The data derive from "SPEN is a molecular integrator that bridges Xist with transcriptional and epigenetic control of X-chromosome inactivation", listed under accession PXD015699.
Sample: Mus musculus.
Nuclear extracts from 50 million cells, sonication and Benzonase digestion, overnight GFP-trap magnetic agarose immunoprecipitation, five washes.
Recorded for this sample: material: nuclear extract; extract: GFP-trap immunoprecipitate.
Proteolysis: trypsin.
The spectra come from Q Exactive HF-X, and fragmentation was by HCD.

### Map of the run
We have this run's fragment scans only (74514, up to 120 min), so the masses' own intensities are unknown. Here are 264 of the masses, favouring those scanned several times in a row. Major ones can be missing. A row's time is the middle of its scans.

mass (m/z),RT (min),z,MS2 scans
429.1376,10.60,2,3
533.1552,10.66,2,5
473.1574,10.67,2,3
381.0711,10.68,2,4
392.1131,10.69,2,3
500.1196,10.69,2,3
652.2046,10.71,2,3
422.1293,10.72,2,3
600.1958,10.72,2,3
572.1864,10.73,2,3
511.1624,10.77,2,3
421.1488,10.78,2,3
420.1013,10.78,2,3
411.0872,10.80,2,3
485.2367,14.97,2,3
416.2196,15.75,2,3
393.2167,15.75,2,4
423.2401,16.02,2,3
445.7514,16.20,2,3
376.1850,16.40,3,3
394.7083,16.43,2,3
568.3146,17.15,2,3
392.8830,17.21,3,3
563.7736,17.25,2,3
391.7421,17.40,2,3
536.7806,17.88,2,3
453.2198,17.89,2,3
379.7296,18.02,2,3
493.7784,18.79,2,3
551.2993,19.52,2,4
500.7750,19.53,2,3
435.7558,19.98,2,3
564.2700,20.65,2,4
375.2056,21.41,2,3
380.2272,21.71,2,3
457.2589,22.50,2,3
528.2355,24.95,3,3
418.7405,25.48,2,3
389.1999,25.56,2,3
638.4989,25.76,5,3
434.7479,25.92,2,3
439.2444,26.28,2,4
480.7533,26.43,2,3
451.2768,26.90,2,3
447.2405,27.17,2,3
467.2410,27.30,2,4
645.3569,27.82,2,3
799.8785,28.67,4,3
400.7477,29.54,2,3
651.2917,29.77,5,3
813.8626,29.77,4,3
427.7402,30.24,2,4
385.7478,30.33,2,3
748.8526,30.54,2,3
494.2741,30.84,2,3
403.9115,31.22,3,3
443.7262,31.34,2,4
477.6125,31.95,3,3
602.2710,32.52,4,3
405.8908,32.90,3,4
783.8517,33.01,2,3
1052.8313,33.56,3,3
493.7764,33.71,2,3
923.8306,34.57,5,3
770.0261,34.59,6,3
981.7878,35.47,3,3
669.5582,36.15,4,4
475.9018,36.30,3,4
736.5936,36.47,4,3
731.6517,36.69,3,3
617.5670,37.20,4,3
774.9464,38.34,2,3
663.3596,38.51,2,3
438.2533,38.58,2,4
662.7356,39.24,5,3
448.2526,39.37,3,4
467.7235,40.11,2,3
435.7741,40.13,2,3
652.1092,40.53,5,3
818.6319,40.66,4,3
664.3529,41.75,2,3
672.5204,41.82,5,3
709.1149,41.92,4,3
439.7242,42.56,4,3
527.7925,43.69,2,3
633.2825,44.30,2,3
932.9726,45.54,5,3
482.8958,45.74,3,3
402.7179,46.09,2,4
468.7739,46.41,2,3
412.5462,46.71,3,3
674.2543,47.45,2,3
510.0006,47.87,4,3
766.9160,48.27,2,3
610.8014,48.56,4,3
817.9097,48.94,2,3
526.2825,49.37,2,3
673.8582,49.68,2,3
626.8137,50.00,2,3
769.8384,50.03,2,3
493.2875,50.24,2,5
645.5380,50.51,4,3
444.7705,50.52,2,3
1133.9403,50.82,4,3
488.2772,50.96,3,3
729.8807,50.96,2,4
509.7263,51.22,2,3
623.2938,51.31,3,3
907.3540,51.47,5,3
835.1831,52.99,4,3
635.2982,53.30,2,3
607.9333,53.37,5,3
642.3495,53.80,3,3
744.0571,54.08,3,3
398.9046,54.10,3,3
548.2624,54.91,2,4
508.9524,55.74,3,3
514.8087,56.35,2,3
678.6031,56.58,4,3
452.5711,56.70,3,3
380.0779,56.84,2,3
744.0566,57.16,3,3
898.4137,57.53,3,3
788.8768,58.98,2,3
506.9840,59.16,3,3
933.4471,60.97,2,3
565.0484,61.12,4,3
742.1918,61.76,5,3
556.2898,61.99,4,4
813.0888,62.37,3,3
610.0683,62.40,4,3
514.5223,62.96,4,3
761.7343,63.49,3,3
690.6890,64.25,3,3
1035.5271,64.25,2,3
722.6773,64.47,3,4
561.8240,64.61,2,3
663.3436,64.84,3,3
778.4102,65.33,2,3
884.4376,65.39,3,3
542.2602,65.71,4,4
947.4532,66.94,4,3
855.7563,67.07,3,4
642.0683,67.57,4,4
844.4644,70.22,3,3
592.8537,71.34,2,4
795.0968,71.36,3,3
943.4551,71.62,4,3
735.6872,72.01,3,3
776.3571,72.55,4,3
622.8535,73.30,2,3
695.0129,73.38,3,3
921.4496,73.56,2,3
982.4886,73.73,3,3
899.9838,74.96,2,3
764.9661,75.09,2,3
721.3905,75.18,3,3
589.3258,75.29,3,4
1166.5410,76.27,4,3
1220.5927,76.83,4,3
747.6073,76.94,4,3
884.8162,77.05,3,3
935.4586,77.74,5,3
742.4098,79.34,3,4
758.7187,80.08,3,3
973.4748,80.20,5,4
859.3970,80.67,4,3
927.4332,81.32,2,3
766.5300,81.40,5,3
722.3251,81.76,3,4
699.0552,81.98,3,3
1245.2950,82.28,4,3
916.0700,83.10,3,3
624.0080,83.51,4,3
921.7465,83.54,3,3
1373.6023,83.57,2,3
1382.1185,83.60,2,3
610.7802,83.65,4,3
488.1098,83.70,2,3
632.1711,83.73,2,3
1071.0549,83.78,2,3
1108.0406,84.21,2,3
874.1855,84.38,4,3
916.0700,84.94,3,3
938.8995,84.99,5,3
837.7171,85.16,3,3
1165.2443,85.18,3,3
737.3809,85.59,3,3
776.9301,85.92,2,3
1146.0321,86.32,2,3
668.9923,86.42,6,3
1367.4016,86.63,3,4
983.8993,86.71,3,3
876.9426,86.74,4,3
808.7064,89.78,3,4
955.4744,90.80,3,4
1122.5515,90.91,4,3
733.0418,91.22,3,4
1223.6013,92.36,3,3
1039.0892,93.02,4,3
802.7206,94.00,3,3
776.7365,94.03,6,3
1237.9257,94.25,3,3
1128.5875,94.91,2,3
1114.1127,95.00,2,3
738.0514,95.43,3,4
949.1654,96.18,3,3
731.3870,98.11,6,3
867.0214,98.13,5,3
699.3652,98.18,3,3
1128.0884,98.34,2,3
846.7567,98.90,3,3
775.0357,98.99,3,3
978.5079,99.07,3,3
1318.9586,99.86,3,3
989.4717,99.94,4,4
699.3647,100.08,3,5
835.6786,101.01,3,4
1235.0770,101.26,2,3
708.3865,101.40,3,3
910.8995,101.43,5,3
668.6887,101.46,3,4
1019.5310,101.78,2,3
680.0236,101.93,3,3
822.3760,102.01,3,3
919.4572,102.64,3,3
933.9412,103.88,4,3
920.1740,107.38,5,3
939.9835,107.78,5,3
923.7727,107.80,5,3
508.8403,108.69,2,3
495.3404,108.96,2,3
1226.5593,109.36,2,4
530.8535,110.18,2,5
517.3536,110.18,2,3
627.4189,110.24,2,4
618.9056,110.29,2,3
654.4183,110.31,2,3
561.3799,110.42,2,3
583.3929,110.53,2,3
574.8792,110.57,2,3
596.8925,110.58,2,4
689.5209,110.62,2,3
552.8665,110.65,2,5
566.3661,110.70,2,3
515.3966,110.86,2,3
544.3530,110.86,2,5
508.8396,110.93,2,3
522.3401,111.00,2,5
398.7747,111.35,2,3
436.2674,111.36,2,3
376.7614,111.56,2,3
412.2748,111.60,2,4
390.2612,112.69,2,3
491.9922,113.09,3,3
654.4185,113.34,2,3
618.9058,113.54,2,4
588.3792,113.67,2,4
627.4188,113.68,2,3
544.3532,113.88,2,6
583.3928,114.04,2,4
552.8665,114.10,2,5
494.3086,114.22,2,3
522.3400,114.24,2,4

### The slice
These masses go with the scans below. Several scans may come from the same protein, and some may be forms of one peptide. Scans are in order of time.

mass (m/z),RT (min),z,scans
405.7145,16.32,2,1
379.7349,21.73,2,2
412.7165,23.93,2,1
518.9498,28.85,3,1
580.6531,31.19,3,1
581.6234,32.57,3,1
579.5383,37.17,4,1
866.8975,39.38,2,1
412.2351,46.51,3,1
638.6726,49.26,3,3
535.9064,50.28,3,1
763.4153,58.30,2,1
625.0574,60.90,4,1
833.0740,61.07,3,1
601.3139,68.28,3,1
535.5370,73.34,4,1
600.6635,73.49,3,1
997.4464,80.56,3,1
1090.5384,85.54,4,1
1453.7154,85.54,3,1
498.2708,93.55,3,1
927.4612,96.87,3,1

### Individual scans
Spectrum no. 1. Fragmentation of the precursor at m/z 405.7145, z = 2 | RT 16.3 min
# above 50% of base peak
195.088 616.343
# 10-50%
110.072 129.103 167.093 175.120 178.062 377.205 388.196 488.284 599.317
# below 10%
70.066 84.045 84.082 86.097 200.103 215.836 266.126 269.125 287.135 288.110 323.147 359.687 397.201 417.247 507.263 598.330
Interpreted peaks:
175.120 → y1 +R
417.247 → y3 +LE
488.284 → y4 +A
616.343 → y5 +Q
377.205 → y6 2+ +H
195.088 → b2 +GH
323.147 → b3 +Q
507.263 → b5 +AL
287.135 → y2-NH3
598.330 → y5-H2O
599.317 → y5-NH3
167.093 → a2
397.201 → prec-NH3 2+
200.103 → int(QA)
266.126 → int(HQ)
84.045 → imm(E-H2O)
86.097 → imm(L/I)
110.072 → imm(H)
Sequence: GHQALER - 0.99
From: Pre-mRNA-splicing factor CWC22 homolog (Cwc22, Q8C5N3)

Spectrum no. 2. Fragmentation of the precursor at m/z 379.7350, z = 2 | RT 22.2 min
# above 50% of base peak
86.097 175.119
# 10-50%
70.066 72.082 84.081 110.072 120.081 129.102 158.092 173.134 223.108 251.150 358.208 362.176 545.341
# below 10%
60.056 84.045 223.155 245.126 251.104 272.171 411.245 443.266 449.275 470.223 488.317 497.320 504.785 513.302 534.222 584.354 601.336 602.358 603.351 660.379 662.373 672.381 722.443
Interpreted peaks:
175.119 → y1 +R
488.317 → y4 +LLS
545.341 → y5 +G
497.320 → b5
584.354 → b6 +S
158.092 → y1-NH3
245.126 → y2-NH3
358.208 → y3-NH3
86.097 → imm(L/I)
Sequence: GRGLLSR - 0.80
From: Pre-mRNA-splicing factor CWC22 homolog (Cwc22, Q8C5N3), if the peptide is right

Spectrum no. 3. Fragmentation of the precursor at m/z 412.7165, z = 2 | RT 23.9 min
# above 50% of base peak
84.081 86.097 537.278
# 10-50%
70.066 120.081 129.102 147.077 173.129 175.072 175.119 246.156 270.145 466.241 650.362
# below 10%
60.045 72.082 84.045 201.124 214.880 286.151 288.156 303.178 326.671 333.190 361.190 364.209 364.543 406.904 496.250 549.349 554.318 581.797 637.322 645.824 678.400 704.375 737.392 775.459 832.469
Interpreted peaks:
175.119 → y1 +R
303.178 → y2 +Q
466.241 → y3 +Y
537.278 → y4 +A
650.362 → y5 +L
737.392 → y6 +S
175.072 → b2 +SS
288.156 → b3 +L
286.151 → y2-NH3
270.145 → b3-H2O
60.045 → a1
147.077 → a2
173.129 → int(SL-CO)
201.124 → int(SL)
84.045 → imm(Q-NH3)
86.097 → imm(L/I)
Sequence: SSLAYQR - 0.99
From: Pre-mRNA-splicing factor CWC22 homolog (Cwc22, Q8C5N3)

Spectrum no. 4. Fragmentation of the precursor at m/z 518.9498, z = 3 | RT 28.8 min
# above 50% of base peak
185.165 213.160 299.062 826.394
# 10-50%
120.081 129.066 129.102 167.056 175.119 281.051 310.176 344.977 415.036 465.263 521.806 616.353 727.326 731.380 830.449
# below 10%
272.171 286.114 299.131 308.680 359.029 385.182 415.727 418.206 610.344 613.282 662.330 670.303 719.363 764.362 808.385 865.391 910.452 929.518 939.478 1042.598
Interpreted peaks:
175.119 → y1 +R
616.353 → y5
308.680 → y5 2+
731.380 → y6 +D
830.449 → y7 +V
415.727 → y7 2+
929.518 → y8 +V
465.263 → y8 2+
1042.598 → y9 +L
521.806 → y9 2+
129.066 → b2 +GA
Sequence: GAGNNVLVVDGQQKR - 0.99
From: Zinc finger MYM-type protein 2 (Zmym2, Q9CU65)

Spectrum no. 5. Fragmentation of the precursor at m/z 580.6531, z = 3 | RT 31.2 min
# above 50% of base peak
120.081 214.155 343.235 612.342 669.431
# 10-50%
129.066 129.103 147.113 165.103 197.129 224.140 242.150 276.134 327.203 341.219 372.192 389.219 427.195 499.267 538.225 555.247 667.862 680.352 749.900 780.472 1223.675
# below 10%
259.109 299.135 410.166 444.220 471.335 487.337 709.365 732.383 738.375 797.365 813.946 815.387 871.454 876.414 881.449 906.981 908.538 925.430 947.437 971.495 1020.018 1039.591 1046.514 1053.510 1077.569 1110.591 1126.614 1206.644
Interpreted peaks:
147.113 → y1 +K
343.235 → y3 +PV
669.431 → y6 +PTK
1039.591 → y9 +NQQ
1126.614 → y10 +S
1223.675 → y11 +P
612.342 → y11 2+
749.900 → y13 2+ +FQ
242.150 → b2 +QI
389.219 → b3 +F
129.103 → y1-H2O
1206.644 → y11-NH3
667.862 → y12-NH3 2+
224.140 → b2-H2O
372.192 → b3-NH3
499.267 → b4-H2O
1053.510 → b9-H2O
214.155 → a2
197.129 → int(PV)
276.134 → int(FQ)
299.135 → int(PSN)
327.203 → int(PTK)
427.195 → int(QPSN)
120.081 → imm(F)
Sequence: QIFQPSNQQPTKPVK - 0.99
From: Zinc finger MYM-type protein 2 (Zmym2, Q9CU65) (or a close relative)

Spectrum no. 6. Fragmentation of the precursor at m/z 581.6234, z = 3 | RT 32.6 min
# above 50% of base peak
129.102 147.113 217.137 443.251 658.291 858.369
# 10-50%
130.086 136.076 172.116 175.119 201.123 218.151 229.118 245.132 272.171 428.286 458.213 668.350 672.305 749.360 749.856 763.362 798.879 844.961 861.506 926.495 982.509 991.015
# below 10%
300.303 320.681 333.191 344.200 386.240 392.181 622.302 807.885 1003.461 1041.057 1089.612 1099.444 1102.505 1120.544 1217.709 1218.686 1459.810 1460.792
Interpreted peaks:
147.113 → y1 +K
218.151 → y2 +A
428.286 → y4 +PL
443.251 → y7 2+ +WRD
672.305 → b6
858.369 → b8 +AD
658.291 → b11 2+ +WRD
763.362 → b13 2+ +PL
798.879 → b14 2+ +A
129.102 → y1-H2O
130.086 → y1-NH3
201.123 → y2-NH3
982.509 → y8-H2O
458.213 → int(DWR)
Sequence: AQNSRDADWRDPLAK - 0.90
From: Pre-mRNA-splicing factor CWC22 homolog (Cwc22, Q8C5N3)

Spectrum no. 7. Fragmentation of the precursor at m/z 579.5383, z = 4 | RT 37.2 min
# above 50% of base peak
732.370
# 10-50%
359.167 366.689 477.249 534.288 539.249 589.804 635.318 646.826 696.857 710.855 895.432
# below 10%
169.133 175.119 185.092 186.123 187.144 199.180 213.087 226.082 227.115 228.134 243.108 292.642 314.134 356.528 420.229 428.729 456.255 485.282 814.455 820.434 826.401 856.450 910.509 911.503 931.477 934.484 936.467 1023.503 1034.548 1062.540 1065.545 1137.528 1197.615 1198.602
Interpreted peaks:
175.119 → y1 +R
635.318 → y5
732.370 → y6 +P
366.689 → y6 2+
895.432 → y7 +Y
1137.528 → y9 +NQ
359.167 → b3 +SRD
292.642 → b6 2+ +PGA
420.229 → b8 2+ +VR
477.249 → b9 2+ +N
589.804 → b11 2+ +PQ
646.826 → b12 2+ +N
710.855 → b13 2+ +Q
227.115 → b2-NH3
936.467 → b9-NH3
185.092 → int(PS)
213.087 → int(DP)
228.134 → int(GAV)
243.108 → int(QN)
314.134 → int(PSE)
Sequence: SRDPGAVRNPQNQYPSELMR - 0.99
From: DNA replication licensing factor MCM7 (Mcm7, Q61881)

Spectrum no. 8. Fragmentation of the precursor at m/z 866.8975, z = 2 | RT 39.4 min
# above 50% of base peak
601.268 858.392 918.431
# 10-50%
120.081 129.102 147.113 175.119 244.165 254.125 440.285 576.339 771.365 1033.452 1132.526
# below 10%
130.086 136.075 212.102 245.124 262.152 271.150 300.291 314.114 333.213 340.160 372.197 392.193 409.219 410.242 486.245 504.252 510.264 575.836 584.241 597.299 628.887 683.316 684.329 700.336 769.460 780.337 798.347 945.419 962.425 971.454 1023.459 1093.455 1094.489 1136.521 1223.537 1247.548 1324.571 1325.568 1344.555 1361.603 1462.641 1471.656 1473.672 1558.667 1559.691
Interpreted peaks:
175.119 → y1 +R
262.152 → y2 +S
409.219 → y3 +F
510.264 → y4 +T
597.299 → y5 +S
684.329 → y6 +S
771.365 → y7 +S
918.431 → y8 +F
1033.452 → y9 +D
1132.526 → y10 +V
1247.548 → y11 +D
1361.603 → y12 +N
1462.641 → y13 +T
271.150 → b2 +NR
372.197 → b3 +T
486.245 → b4 +N
601.268 → b5 +D
700.336 → b6 +V
962.425 → b8 +DF
1223.537 → b11 +SSS
1324.571 → b12 +T
1471.656 → b13 +F
1558.667 → b14 +S
245.124 → y2-NH3
392.193 → y3-NH3
1344.555 → y12-NH3
254.125 → b2-NH3
584.241 → b5-NH3
683.316 → b6-NH3
798.347 → b7-NH3
945.419 → b8-NH3
858.392 → prec-NH3 2+
120.081 → imm(F)
1325.568 → b12 M+1
Sequence: NRTNDVDFSSSTFSR - 0.99
From: Zinc finger MYM-type protein 2 (Zmym2, Q9CU65)

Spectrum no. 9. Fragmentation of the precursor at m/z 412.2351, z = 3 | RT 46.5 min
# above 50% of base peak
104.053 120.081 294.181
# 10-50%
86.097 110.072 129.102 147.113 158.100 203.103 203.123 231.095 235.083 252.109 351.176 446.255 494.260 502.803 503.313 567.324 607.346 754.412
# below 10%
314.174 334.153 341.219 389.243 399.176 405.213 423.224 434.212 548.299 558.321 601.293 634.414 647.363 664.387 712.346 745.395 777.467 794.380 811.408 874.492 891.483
Interpreted peaks:
664.387 → y5
777.467 → y6 +L
389.243 → y6 2+
446.255 → y7 2+ +N
502.803 → y8 2+ +I
567.324 → y9 2+ +E
231.095 → b2 +TE
548.299 → y4-NH3
647.363 → y5-NH3
874.492 → y7-NH3
558.321 → y9-H2O 2+
203.103 → a2
341.219 → int(INL)
86.097 → imm(L/I)
120.081 → imm(F)
Sequence: TEINLVSFRR - 0.99
From: Pre-mRNA-splicing factor CWC22 homolog (Cwc22, Q8C5N3)
Looks chimeric with: MVNHFIAEFK, 3+, precursor 412.55. Ions: y1 147.113, y2 294.181, y3 423.224, y4 494.260, y5 607.346, y6 754.412

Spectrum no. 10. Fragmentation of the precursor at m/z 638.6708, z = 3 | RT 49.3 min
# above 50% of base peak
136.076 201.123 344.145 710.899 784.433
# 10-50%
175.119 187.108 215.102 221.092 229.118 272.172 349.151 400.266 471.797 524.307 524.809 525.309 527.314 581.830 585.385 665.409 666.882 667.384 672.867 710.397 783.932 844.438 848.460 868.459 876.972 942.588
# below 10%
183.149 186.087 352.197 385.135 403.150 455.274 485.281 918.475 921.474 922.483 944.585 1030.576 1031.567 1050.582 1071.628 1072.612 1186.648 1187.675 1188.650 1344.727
Interpreted peaks: nothing assigned
Sequence: not identified

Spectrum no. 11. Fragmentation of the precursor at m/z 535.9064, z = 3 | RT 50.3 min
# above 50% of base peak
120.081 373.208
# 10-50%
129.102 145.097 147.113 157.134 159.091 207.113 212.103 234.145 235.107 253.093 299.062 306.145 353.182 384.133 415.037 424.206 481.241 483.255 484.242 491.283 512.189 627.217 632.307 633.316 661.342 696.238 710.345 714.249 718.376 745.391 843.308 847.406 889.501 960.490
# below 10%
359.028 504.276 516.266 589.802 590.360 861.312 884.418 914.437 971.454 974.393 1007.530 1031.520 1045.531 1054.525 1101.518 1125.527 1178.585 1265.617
Interpreted peaks:
147.113 → y1 +K
373.208 → y3 +PE
632.307 → y5 +MQ
745.391 → y6 +L
253.093 → b2 +DH
384.133 → b3 +M
512.189 → b4 +Q
627.217 → b5 +D
714.249 → b6 +S
861.312 → b7 +F
129.102 → y1-H2O
483.255 → y4-H2O
484.242 → y4-NH3
481.241 → y8-H2O 2+
696.238 → b6-H2O
843.308 → b7-H2O
207.113 → int(SF-CO)
235.107 → int(SF)
120.081 → imm(F)
Sequence: DHMQDSFLMQPEK - 0.99
From: Zinc finger MYM-type protein 2 (Zmym2, Q9CU65)
Looks chimeric with: ATGISFAIHGNFSGTK, 3+, precursor 536.61. Ions: y7 710.345, y8 847.406, y9 960.490, y10 1031.520

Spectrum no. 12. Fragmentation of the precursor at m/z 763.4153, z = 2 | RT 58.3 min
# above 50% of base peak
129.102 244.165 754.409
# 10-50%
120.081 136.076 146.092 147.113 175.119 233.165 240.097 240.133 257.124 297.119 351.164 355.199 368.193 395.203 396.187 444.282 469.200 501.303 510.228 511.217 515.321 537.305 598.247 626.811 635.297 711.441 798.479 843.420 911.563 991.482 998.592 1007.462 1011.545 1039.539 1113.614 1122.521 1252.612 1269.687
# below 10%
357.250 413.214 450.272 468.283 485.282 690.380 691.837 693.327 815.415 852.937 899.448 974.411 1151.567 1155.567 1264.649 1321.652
Interpreted peaks:
147.113 → y1 +K
244.165 → y2 +P
357.250 → y3 +L
444.282 → y4 +S
515.321 → y5 +A
711.441 → y7 +PV
798.479 → y8 +S
911.563 → y9 +L
998.592 → y10 +S
1113.614 → y11 +D
257.124 → b2 +QQ
413.214 → b4 +GV
129.102 → y1-H2O
690.380 → y14-H2O 2+
240.097 → b2-NH3
297.119 → b3-NH3
395.203 → b4-H2O
396.187 → b4-NH3
510.228 → b5-H2O
511.217 → b5-NH3
598.247 → b6-NH3
1151.567 → b12-H2O
1264.649 → b13-H2O
754.409 → prec-H2O 2+
355.199 → int(SPVA)
468.283 → int(PVASL)
Sequence: QQGVDSLSPVASLPK - 0.99
From: Zinc finger MYM-type protein 2 (Zmym2, Q9CU65) (or a close relative)
Looks chimeric with: RESEVELPVPGAGADGPEPGLSK, 3+, precursor 764.39. Ions: y5 501.303, b7 843.420, y9 899.448, b9 1039.539, y13 1155.567, y14 1252.612

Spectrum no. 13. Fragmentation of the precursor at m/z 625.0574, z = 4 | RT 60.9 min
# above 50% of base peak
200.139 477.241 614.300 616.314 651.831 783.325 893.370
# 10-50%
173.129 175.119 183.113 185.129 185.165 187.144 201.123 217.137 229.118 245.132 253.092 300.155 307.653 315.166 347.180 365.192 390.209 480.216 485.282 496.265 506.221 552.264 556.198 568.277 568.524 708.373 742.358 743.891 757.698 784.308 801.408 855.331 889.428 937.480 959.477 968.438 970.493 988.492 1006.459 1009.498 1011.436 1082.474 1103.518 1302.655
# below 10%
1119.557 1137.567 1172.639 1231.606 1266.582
Interpreted peaks:
175.119 → y1 +R
390.209 → y3 +QS
477.241 → y4 +S
614.300 → y5 +H
307.653 → y5 2+
742.358 → y6 +Q
889.428 → y7 +F
988.492 → y8 +V
1103.518 → y9 +D
552.264 → y9 2+
1231.606 → y10 +K
616.314 → y10 2+
1302.655 → y11 +A
651.831 → y11 2+
708.373 → y12 2+ +I
743.891 → y13 2+ +A
496.265 → y13 3+
801.408 → y14 2+ +D
1009.498 → y18 2+
568.277 → y20 4+ +HD
365.192 → b3 +NIH
480.216 → b4 +D
783.325 → b7 +TSD
1011.436 → b9 +LD
506.221 → b9 2+
1082.474 → b10 +A
1266.582 → b12 +IA
970.493 → y8-H2O
347.180 → b3-H2O
200.139 → a2
185.129 → int(AI)
201.123 → int(DL-CO)
229.118 → int(DL)
253.092 → int(HD)
300.155 → int(LDA)
315.166 → int(AKD)
568.524 → y20 4+ M+1
Sequence: NIHDTSDLDAIAKDVFQHSQSR - 0.99
From: Constitutive coactivator of PPAR-gamma-like protein 1 (FAM120A, Q6A0A9)

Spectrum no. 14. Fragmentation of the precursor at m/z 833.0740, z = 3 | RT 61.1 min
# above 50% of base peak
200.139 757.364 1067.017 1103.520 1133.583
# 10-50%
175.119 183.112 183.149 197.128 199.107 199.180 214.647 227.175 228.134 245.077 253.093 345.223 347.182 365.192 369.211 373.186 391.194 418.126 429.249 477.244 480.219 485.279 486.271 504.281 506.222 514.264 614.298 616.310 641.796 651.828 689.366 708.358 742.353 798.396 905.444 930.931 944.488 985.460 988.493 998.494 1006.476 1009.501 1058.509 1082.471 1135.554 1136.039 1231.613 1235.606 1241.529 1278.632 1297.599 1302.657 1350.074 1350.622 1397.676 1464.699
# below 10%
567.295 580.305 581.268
The same neutral mass as scan 13, at another charge and at about the same time. Recurring here: that scan's y6, y8, y9, y10, y10 2+, y11, y11 2+ and y18 2+.
Interpreted peaks:
175.119 → y1 +R
477.244 → y4 +SQS
614.298 → y5 +H
742.353 → y6 +Q
988.493 → y8 +VF
1103.520 → y9 +D
1231.613 → y10 +K
616.310 → y10 2+
1302.657 → y11 +A
651.828 → y11 2+
1009.501 → y18 2+
1067.017 → y19 2+ +D
1135.554 → y20 2+ +H
757.364 → y20 3+
228.134 → b2 +NI
365.192 → b3 +H
480.219 → b4 +D
581.268 → b5 +T
506.222 → b9 2+
1082.471 → b10 +A
373.186 → y3-NH3
1058.509 → y19-NH3 2+
347.182 → b3-H2O
200.139 → a2
253.093 → int(HD)
Sequence: NIHDTSDLDAIAKDVFQHSQSR - 0.99
From: Constitutive coactivator of PPAR-gamma-like protein 1 (FAM120A, Q6A0A9)

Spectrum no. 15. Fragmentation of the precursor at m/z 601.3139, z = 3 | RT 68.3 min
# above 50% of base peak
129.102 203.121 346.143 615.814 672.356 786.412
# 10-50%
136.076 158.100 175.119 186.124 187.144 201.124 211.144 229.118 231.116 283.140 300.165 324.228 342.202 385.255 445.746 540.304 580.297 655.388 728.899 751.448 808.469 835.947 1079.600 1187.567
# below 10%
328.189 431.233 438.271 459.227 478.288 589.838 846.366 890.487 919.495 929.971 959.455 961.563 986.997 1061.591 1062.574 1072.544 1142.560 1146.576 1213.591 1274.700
Interpreted peaks:
175.119 → y1 +R
385.255 → y3 +LP
890.487 → y7
445.746 → y7 2+
580.297 → y10 2+ +GPD
615.814 → y11 2+ +A
672.356 → y12 2+ +L
728.899 → y13 2+ +L
786.412 → y14 2+ +D
835.947 → y15 2+ +V
231.116 → b2 +MV
346.143 → b3 +D
459.227 → b4 +L
1142.560 → y10-NH3
1213.591 → y11-NH3
203.121 → a2
431.233 → a4
201.124 → int(DL-CO)
211.144 → int(LP)
229.118 → int(DL)
328.189 → int(VDL)
342.202 → int(DLL)
136.076 → imm(Y)
Sequence: MVDLLAGPDAYRDLPR - 0.98
From: Mitochondrial tRNA methylthiotransferase CDK5RAP1 (Cdk5rap1, Q8BTW8)

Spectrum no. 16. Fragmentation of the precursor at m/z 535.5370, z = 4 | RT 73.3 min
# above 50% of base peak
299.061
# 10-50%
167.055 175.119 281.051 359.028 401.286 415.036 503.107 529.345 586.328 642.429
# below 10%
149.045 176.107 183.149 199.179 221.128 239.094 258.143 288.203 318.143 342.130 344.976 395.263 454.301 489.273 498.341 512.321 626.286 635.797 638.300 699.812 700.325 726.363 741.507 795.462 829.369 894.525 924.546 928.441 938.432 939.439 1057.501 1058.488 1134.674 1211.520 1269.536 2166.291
Interpreted peaks:
175.119 → y1 +R
288.203 → y2 +I
401.286 → y3 +L
529.345 → y4 +Q
642.429 → y5 +L
1057.501 → b9
699.812 → b12 2+ +PDE
512.321 → y4-NH3
318.143 → b3-H2O
626.286 → b11-H2O 2+
221.128 → a2
342.130 → int(PDE)
454.301 → int(VLQL)
700.325 → int(PKDFPD)
Sequence: FTSPHPKDFPDEVLQLIR - 0.90
From: Mitochondrial tRNA methylthiotransferase CDK5RAP1 (Cdk5rap1, Q8BTW8)

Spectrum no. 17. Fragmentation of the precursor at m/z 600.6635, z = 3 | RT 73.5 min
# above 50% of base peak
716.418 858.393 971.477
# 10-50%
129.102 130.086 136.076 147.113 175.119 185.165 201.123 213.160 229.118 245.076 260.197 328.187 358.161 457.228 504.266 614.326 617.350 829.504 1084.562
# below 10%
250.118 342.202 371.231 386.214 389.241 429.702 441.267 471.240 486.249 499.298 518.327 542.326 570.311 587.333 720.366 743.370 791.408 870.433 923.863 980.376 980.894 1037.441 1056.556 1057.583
Interpreted peaks:
147.113 → y1 +K
260.197 → y2 +L
389.241 → y3 +E
504.266 → y4 +D
617.350 → y5 +L
716.418 → y6 +V
829.504 → y7 +L
386.214 → b3 +TRQ
499.298 → b4 +L
614.326 → b5 +D
743.370 → b6 +E
858.393 → b7 +D
429.702 → b7 2+
971.477 → b8 +L
1084.562 → b9 +L
129.102 → y1-H2O
130.086 → y1-NH3
371.231 → y3-H2O
185.165 → int(LV-CO)
201.123 → int(LD-CO)
213.160 → int(LV)
229.118 → int(LD)
245.076 → int(DE)
328.187 → int(VLD)
342.202 → int(DLL)
358.161 → int(LDE)
441.267 → int(DLLV)
457.228 → int(VLDE)
Sequence: TRQLDEDLLVLDELK - 0.99
From: Zinc finger MYM-type protein 2 (Zmym2, Q9CU65)

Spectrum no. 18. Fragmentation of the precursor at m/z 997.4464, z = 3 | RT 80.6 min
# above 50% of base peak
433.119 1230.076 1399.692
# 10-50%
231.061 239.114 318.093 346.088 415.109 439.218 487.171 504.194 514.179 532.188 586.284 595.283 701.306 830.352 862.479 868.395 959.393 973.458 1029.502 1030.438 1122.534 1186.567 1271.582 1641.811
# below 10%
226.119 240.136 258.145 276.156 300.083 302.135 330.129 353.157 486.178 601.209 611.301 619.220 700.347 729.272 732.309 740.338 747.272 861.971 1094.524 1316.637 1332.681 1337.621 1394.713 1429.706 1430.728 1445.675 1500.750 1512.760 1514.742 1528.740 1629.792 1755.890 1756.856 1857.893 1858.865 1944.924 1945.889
Interpreted peaks:
276.156 → y2 +EK
439.218 → y3 +Y
586.284 → y4 +F
701.306 → y5 +D
830.352 → y6 +E
959.393 → y7 +E
1030.438 → y8 +A
1271.582 → y10 +QI
1399.692 → y11 +K
700.347 → y11 2+
1512.760 → y12 +L
1641.811 → y13 +E
1857.893 → y15 +SE
1944.924 → y16 +S
1029.502 → y17 2+ +L
1122.534 → y19 2+ +GE
1186.567 → y21 2+ +GA
1230.076 → y22 2+ +S
318.093 → b3 +SDD
433.119 → b4 +D
532.188 → b5 +V
619.220 → b6 +S
747.272 → b8 +GA
258.145 → y2-H2O
300.083 → b3-H2O
415.109 → b4-H2O
514.179 → b5-H2O
601.209 → b6-H2O
729.272 → b8-H2O
504.194 → a5
231.061 → int(DD)
302.135 → int(DVS)
330.129 → int(DDV)
346.088 → int(DDD)
Sequence: SDDDVSGAGELSSEELKQIAEEDFYEK - 0.99
From: DNA replication licensing factor MCM7 (Mcm7, Q61881)

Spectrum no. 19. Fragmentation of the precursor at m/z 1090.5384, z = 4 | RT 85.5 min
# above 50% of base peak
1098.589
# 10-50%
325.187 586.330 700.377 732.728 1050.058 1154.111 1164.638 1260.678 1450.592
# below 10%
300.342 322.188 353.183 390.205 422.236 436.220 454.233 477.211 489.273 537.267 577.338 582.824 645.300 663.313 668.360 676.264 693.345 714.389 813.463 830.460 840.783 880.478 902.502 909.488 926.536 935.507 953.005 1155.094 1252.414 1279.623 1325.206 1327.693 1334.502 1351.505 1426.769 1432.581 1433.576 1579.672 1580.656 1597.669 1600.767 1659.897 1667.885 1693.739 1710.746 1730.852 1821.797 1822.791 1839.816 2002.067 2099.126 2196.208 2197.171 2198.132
Interpreted peaks:
880.478 → y8
1164.638 → y10 +QR
582.824 → y10 2+
1659.897 → y15
830.460 → y15 2+
909.488 → y17 2+ +SA
953.005 → y18 2+ +S
2002.067 → y19 +P
2099.126 → y20 +P
1050.058 → y20 2+
700.377 → y20 3+
2196.208 → y21 +P
1098.589 → y21 2+
732.728 → y21 3+
1260.678 → y24 2+ +PVQ
840.783 → y24 3+
1325.206 → y25 2+ +E
477.211 → b4
663.313 → b6 +SV
1351.505 → b12
1450.592 → b13 +V
1597.669 → b14 +F
1710.746 → b15 +I
1839.816 → b16 +E
1154.111 → y22-NH3 2+
645.300 → b6-H2O
1334.502 → b12-NH3
1432.581 → b13-H2O
1433.576 → b13-NH3
1579.672 → b14-H2O
1580.656 → b14-NH3
1693.739 → b15-NH3
1821.797 → b16-H2O
1822.791 → b16-NH3
325.187 → int(PVQ)
390.205 → int(FIE)
454.233 → int(EPVQ)
489.273 → int(VFIE)
537.267 → int(PPPSSA)
Sequence: FQNSSVEDDDDVVFIEPVQPPPSSAPLVADQRPITFTSSK - 0.90
From: Zinc finger MYM-type protein 2 (Zmym2, Q9CU65)

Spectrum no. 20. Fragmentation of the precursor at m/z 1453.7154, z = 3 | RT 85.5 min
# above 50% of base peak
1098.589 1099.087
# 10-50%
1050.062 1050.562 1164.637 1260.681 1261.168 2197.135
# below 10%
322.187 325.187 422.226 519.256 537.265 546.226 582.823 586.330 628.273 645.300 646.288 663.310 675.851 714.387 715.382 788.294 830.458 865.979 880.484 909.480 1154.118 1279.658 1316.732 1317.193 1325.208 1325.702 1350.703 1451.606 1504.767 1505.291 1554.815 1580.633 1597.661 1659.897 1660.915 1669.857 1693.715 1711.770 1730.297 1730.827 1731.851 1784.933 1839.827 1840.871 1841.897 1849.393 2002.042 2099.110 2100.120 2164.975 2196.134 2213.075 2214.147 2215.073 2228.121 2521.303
Same neutral mass as scan 19, at another charge and at about the same time. Shared peaks include scan 19's y15 2+, y17 2+, y19, y20, y20 2+, y21 2+, y24 2+ and y25 2+.
Interpreted peaks:
422.226 → y4
880.484 → y8
1164.637 → y10 +QR
582.823 → y10 2+
1279.658 → y11 +D
1350.703 → y12 +A
675.851 → y12 2+
1659.897 → y15 +PLV
830.458 → y15 2+
865.979 → y16 2+ +A
909.480 → y17 2+ +S
2002.042 → y19 +PS
2099.110 → y20 +P
1050.062 → y20 2+
2196.134 → y21 +P
1098.589 → y21 2+
1260.681 → y24 2+ +PVQ
1325.208 → y25 2+ +E
663.310 → b6
1597.661 → b14
1839.827 → b16 +IE
1154.118 → y22-NH3 2+
546.226 → b5-H2O
645.300 → b6-H2O
646.288 → b6-NH3
1580.633 → b14-NH3
1693.715 → b15-NH3
1731.851 → b32-NH3 2+
325.187 → int(PVQ)
537.265 → int(PPPSSA)
1050.562 → y20 2+ M+1
1099.087 → y21 2+ M+1
1325.702 → y25 2+ M+1
2100.120 → y20 M+1
2197.135 → y21 M+1
Sequence: FQNSSVEDDDDVVFIEPVQPPPSSAPLVADQRPITFTSSK - 0.90
From: Zinc finger MYM-type protein 2 (Zmym2, Q9CU65)

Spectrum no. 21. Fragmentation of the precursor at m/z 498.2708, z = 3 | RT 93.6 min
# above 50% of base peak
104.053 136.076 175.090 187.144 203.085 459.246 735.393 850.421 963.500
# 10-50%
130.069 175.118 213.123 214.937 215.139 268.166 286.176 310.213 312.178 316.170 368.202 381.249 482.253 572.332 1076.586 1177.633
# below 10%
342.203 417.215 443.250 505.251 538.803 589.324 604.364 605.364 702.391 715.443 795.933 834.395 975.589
Interpreted peaks:
175.118 → y1 +R
312.178 → y2 +H
459.246 → y3 +F
572.332 → y4 +L
735.393 → y5 +Y
368.202 → y5 2+
850.421 → y6 +D
963.500 → y7 +L
482.253 → y7 2+
1076.586 → y8 +L
538.803 → y8 2+
1177.633 → y9 +T
589.324 → y9 2+
203.085 → b2 +MA
316.170 → b3 +L
417.215 → b4 +T
175.090 → a2
187.144 → int(LT-CO)
215.139 → int(LT)
268.166 → int(ALT-H2O)
286.176 → int(ALT)
342.203 → int(LLD)
443.250 → int(TLLD)
104.053 → imm(M)
136.076 → imm(Y)
Sequence: MALTLLDYLFHR - 0.99
From: Protein BANP (Banp, Q8VBU8)

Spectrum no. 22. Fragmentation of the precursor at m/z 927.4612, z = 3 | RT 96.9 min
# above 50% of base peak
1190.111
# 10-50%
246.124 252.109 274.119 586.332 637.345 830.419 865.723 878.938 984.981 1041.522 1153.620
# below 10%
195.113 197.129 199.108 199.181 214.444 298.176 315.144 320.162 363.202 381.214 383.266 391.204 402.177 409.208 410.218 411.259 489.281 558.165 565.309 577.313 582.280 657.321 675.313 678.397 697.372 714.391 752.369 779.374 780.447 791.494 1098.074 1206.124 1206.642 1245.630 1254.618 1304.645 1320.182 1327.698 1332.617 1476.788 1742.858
Interpreted peaks:
637.345 → y4
752.369 → y5 +D
878.938 → y14 2+
984.981 → y16 2+ +PD
1041.522 → y17 2+ +L
1098.074 → y18 2+ +I
1190.111 → y20 2+ +PS
274.119 → b2 +SW
402.177 → b3 +Q
1245.630 → y21-NH3 2+
246.124 → a2
298.176 → int(PSI)
315.144 → int(WQ)
411.259 → int(PSIL)
Sequence: SWQPSILPDGSIFSRVEEDYLWR - 0.90
From: Zinc finger MYM-type protein 2 (Zmym2, Q9CU65)

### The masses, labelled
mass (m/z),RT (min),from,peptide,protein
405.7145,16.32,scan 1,GHQALER,Cwc22
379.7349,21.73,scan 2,GRGLLSR (uncertain),"Cwc22, if the peptide is right"
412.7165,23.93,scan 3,SSLAYQR,Cwc22
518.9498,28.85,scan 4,GAGNNVLVVDGQQKR,Zmym2
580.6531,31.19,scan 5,QIFQPSNQQPTKPVK,Zmym2 (or a close relative)
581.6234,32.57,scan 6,AQNSRDADWRDPLAK,Cwc22
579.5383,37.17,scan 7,SRDPGAVRNPQNQYPSELMR,Mcm7
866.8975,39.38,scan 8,NRTNDVDFSSSTFSR,Zmym2
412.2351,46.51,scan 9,TEINLVSFRR,Cwc22
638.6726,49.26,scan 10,unknown,-
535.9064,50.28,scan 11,DHMQDSFLMQPEK,Zmym2
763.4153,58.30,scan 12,QQGVDSLSPVASLPK,Zmym2 (or a close relative)
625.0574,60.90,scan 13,NIHDTSDLDAIAKDVFQHSQSR,FAM120A
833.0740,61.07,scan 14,NIHDTSDLDAIAKDVFQHSQSR,FAM120A
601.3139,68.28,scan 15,MVDLLAGPDAYRDLPR,Cdk5rap1
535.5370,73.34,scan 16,FTSPHPKDFPDEVLQLIR,Cdk5rap1
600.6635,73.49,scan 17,TRQLDEDLLVLDELK,Zmym2
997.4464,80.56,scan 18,SDDDVSGAGELSSEELKQIAEEDFYEK,Mcm7
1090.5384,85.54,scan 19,FQNSSVEDDDDVVFIEPVQPPPSSAPLVADQRPITFTSSK,Zmym2
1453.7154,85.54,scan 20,FQNSSVEDDDDVVFIEPVQPPPSSAPLVADQRPITFTSSK,Zmym2
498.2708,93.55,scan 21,MALTLLDYLFHR,Banp
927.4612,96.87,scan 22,SWQPSILPDGSIFSRVEEDYLWR,Zmym2

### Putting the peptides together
- Scans 1, 3, 6 and 9: 4 peptides of Pre-mRNA-splicing factor CWC22 homolog (Cwc22, Q8C5N3). These scans cover residues 148-154, 447-456, 741-747 and 773-787 of its 908 residues. Scan 2 may belong here too.
- Scans 4, 5, 8, 11, 12, 17, 19, 20 and 22: 8 peptides of Zinc finger MYM-type protein 2 (Zmym2, Q9CU65). These scans cover residues 49-88, 148-162, 298-327, 477-491, 516-528, 1084-1098 and 1180-1202 of its 1376 residues. 2 of the peptides could also come from a close relative.
- Scans 7 and 18: 2 peptides of DNA replication licensing factor MCM7 (Mcm7, Q61881). These scans cover residues 113-132 and 309-335 of its 719 residues.
- Scans 15 and 16: 2 peptides of Mitochondrial tRNA methylthiotransferase CDK5RAP1 (Cdk5rap1, Q8BTW8). These scans cover residues 197-212 and 357-374 of its 588 residues.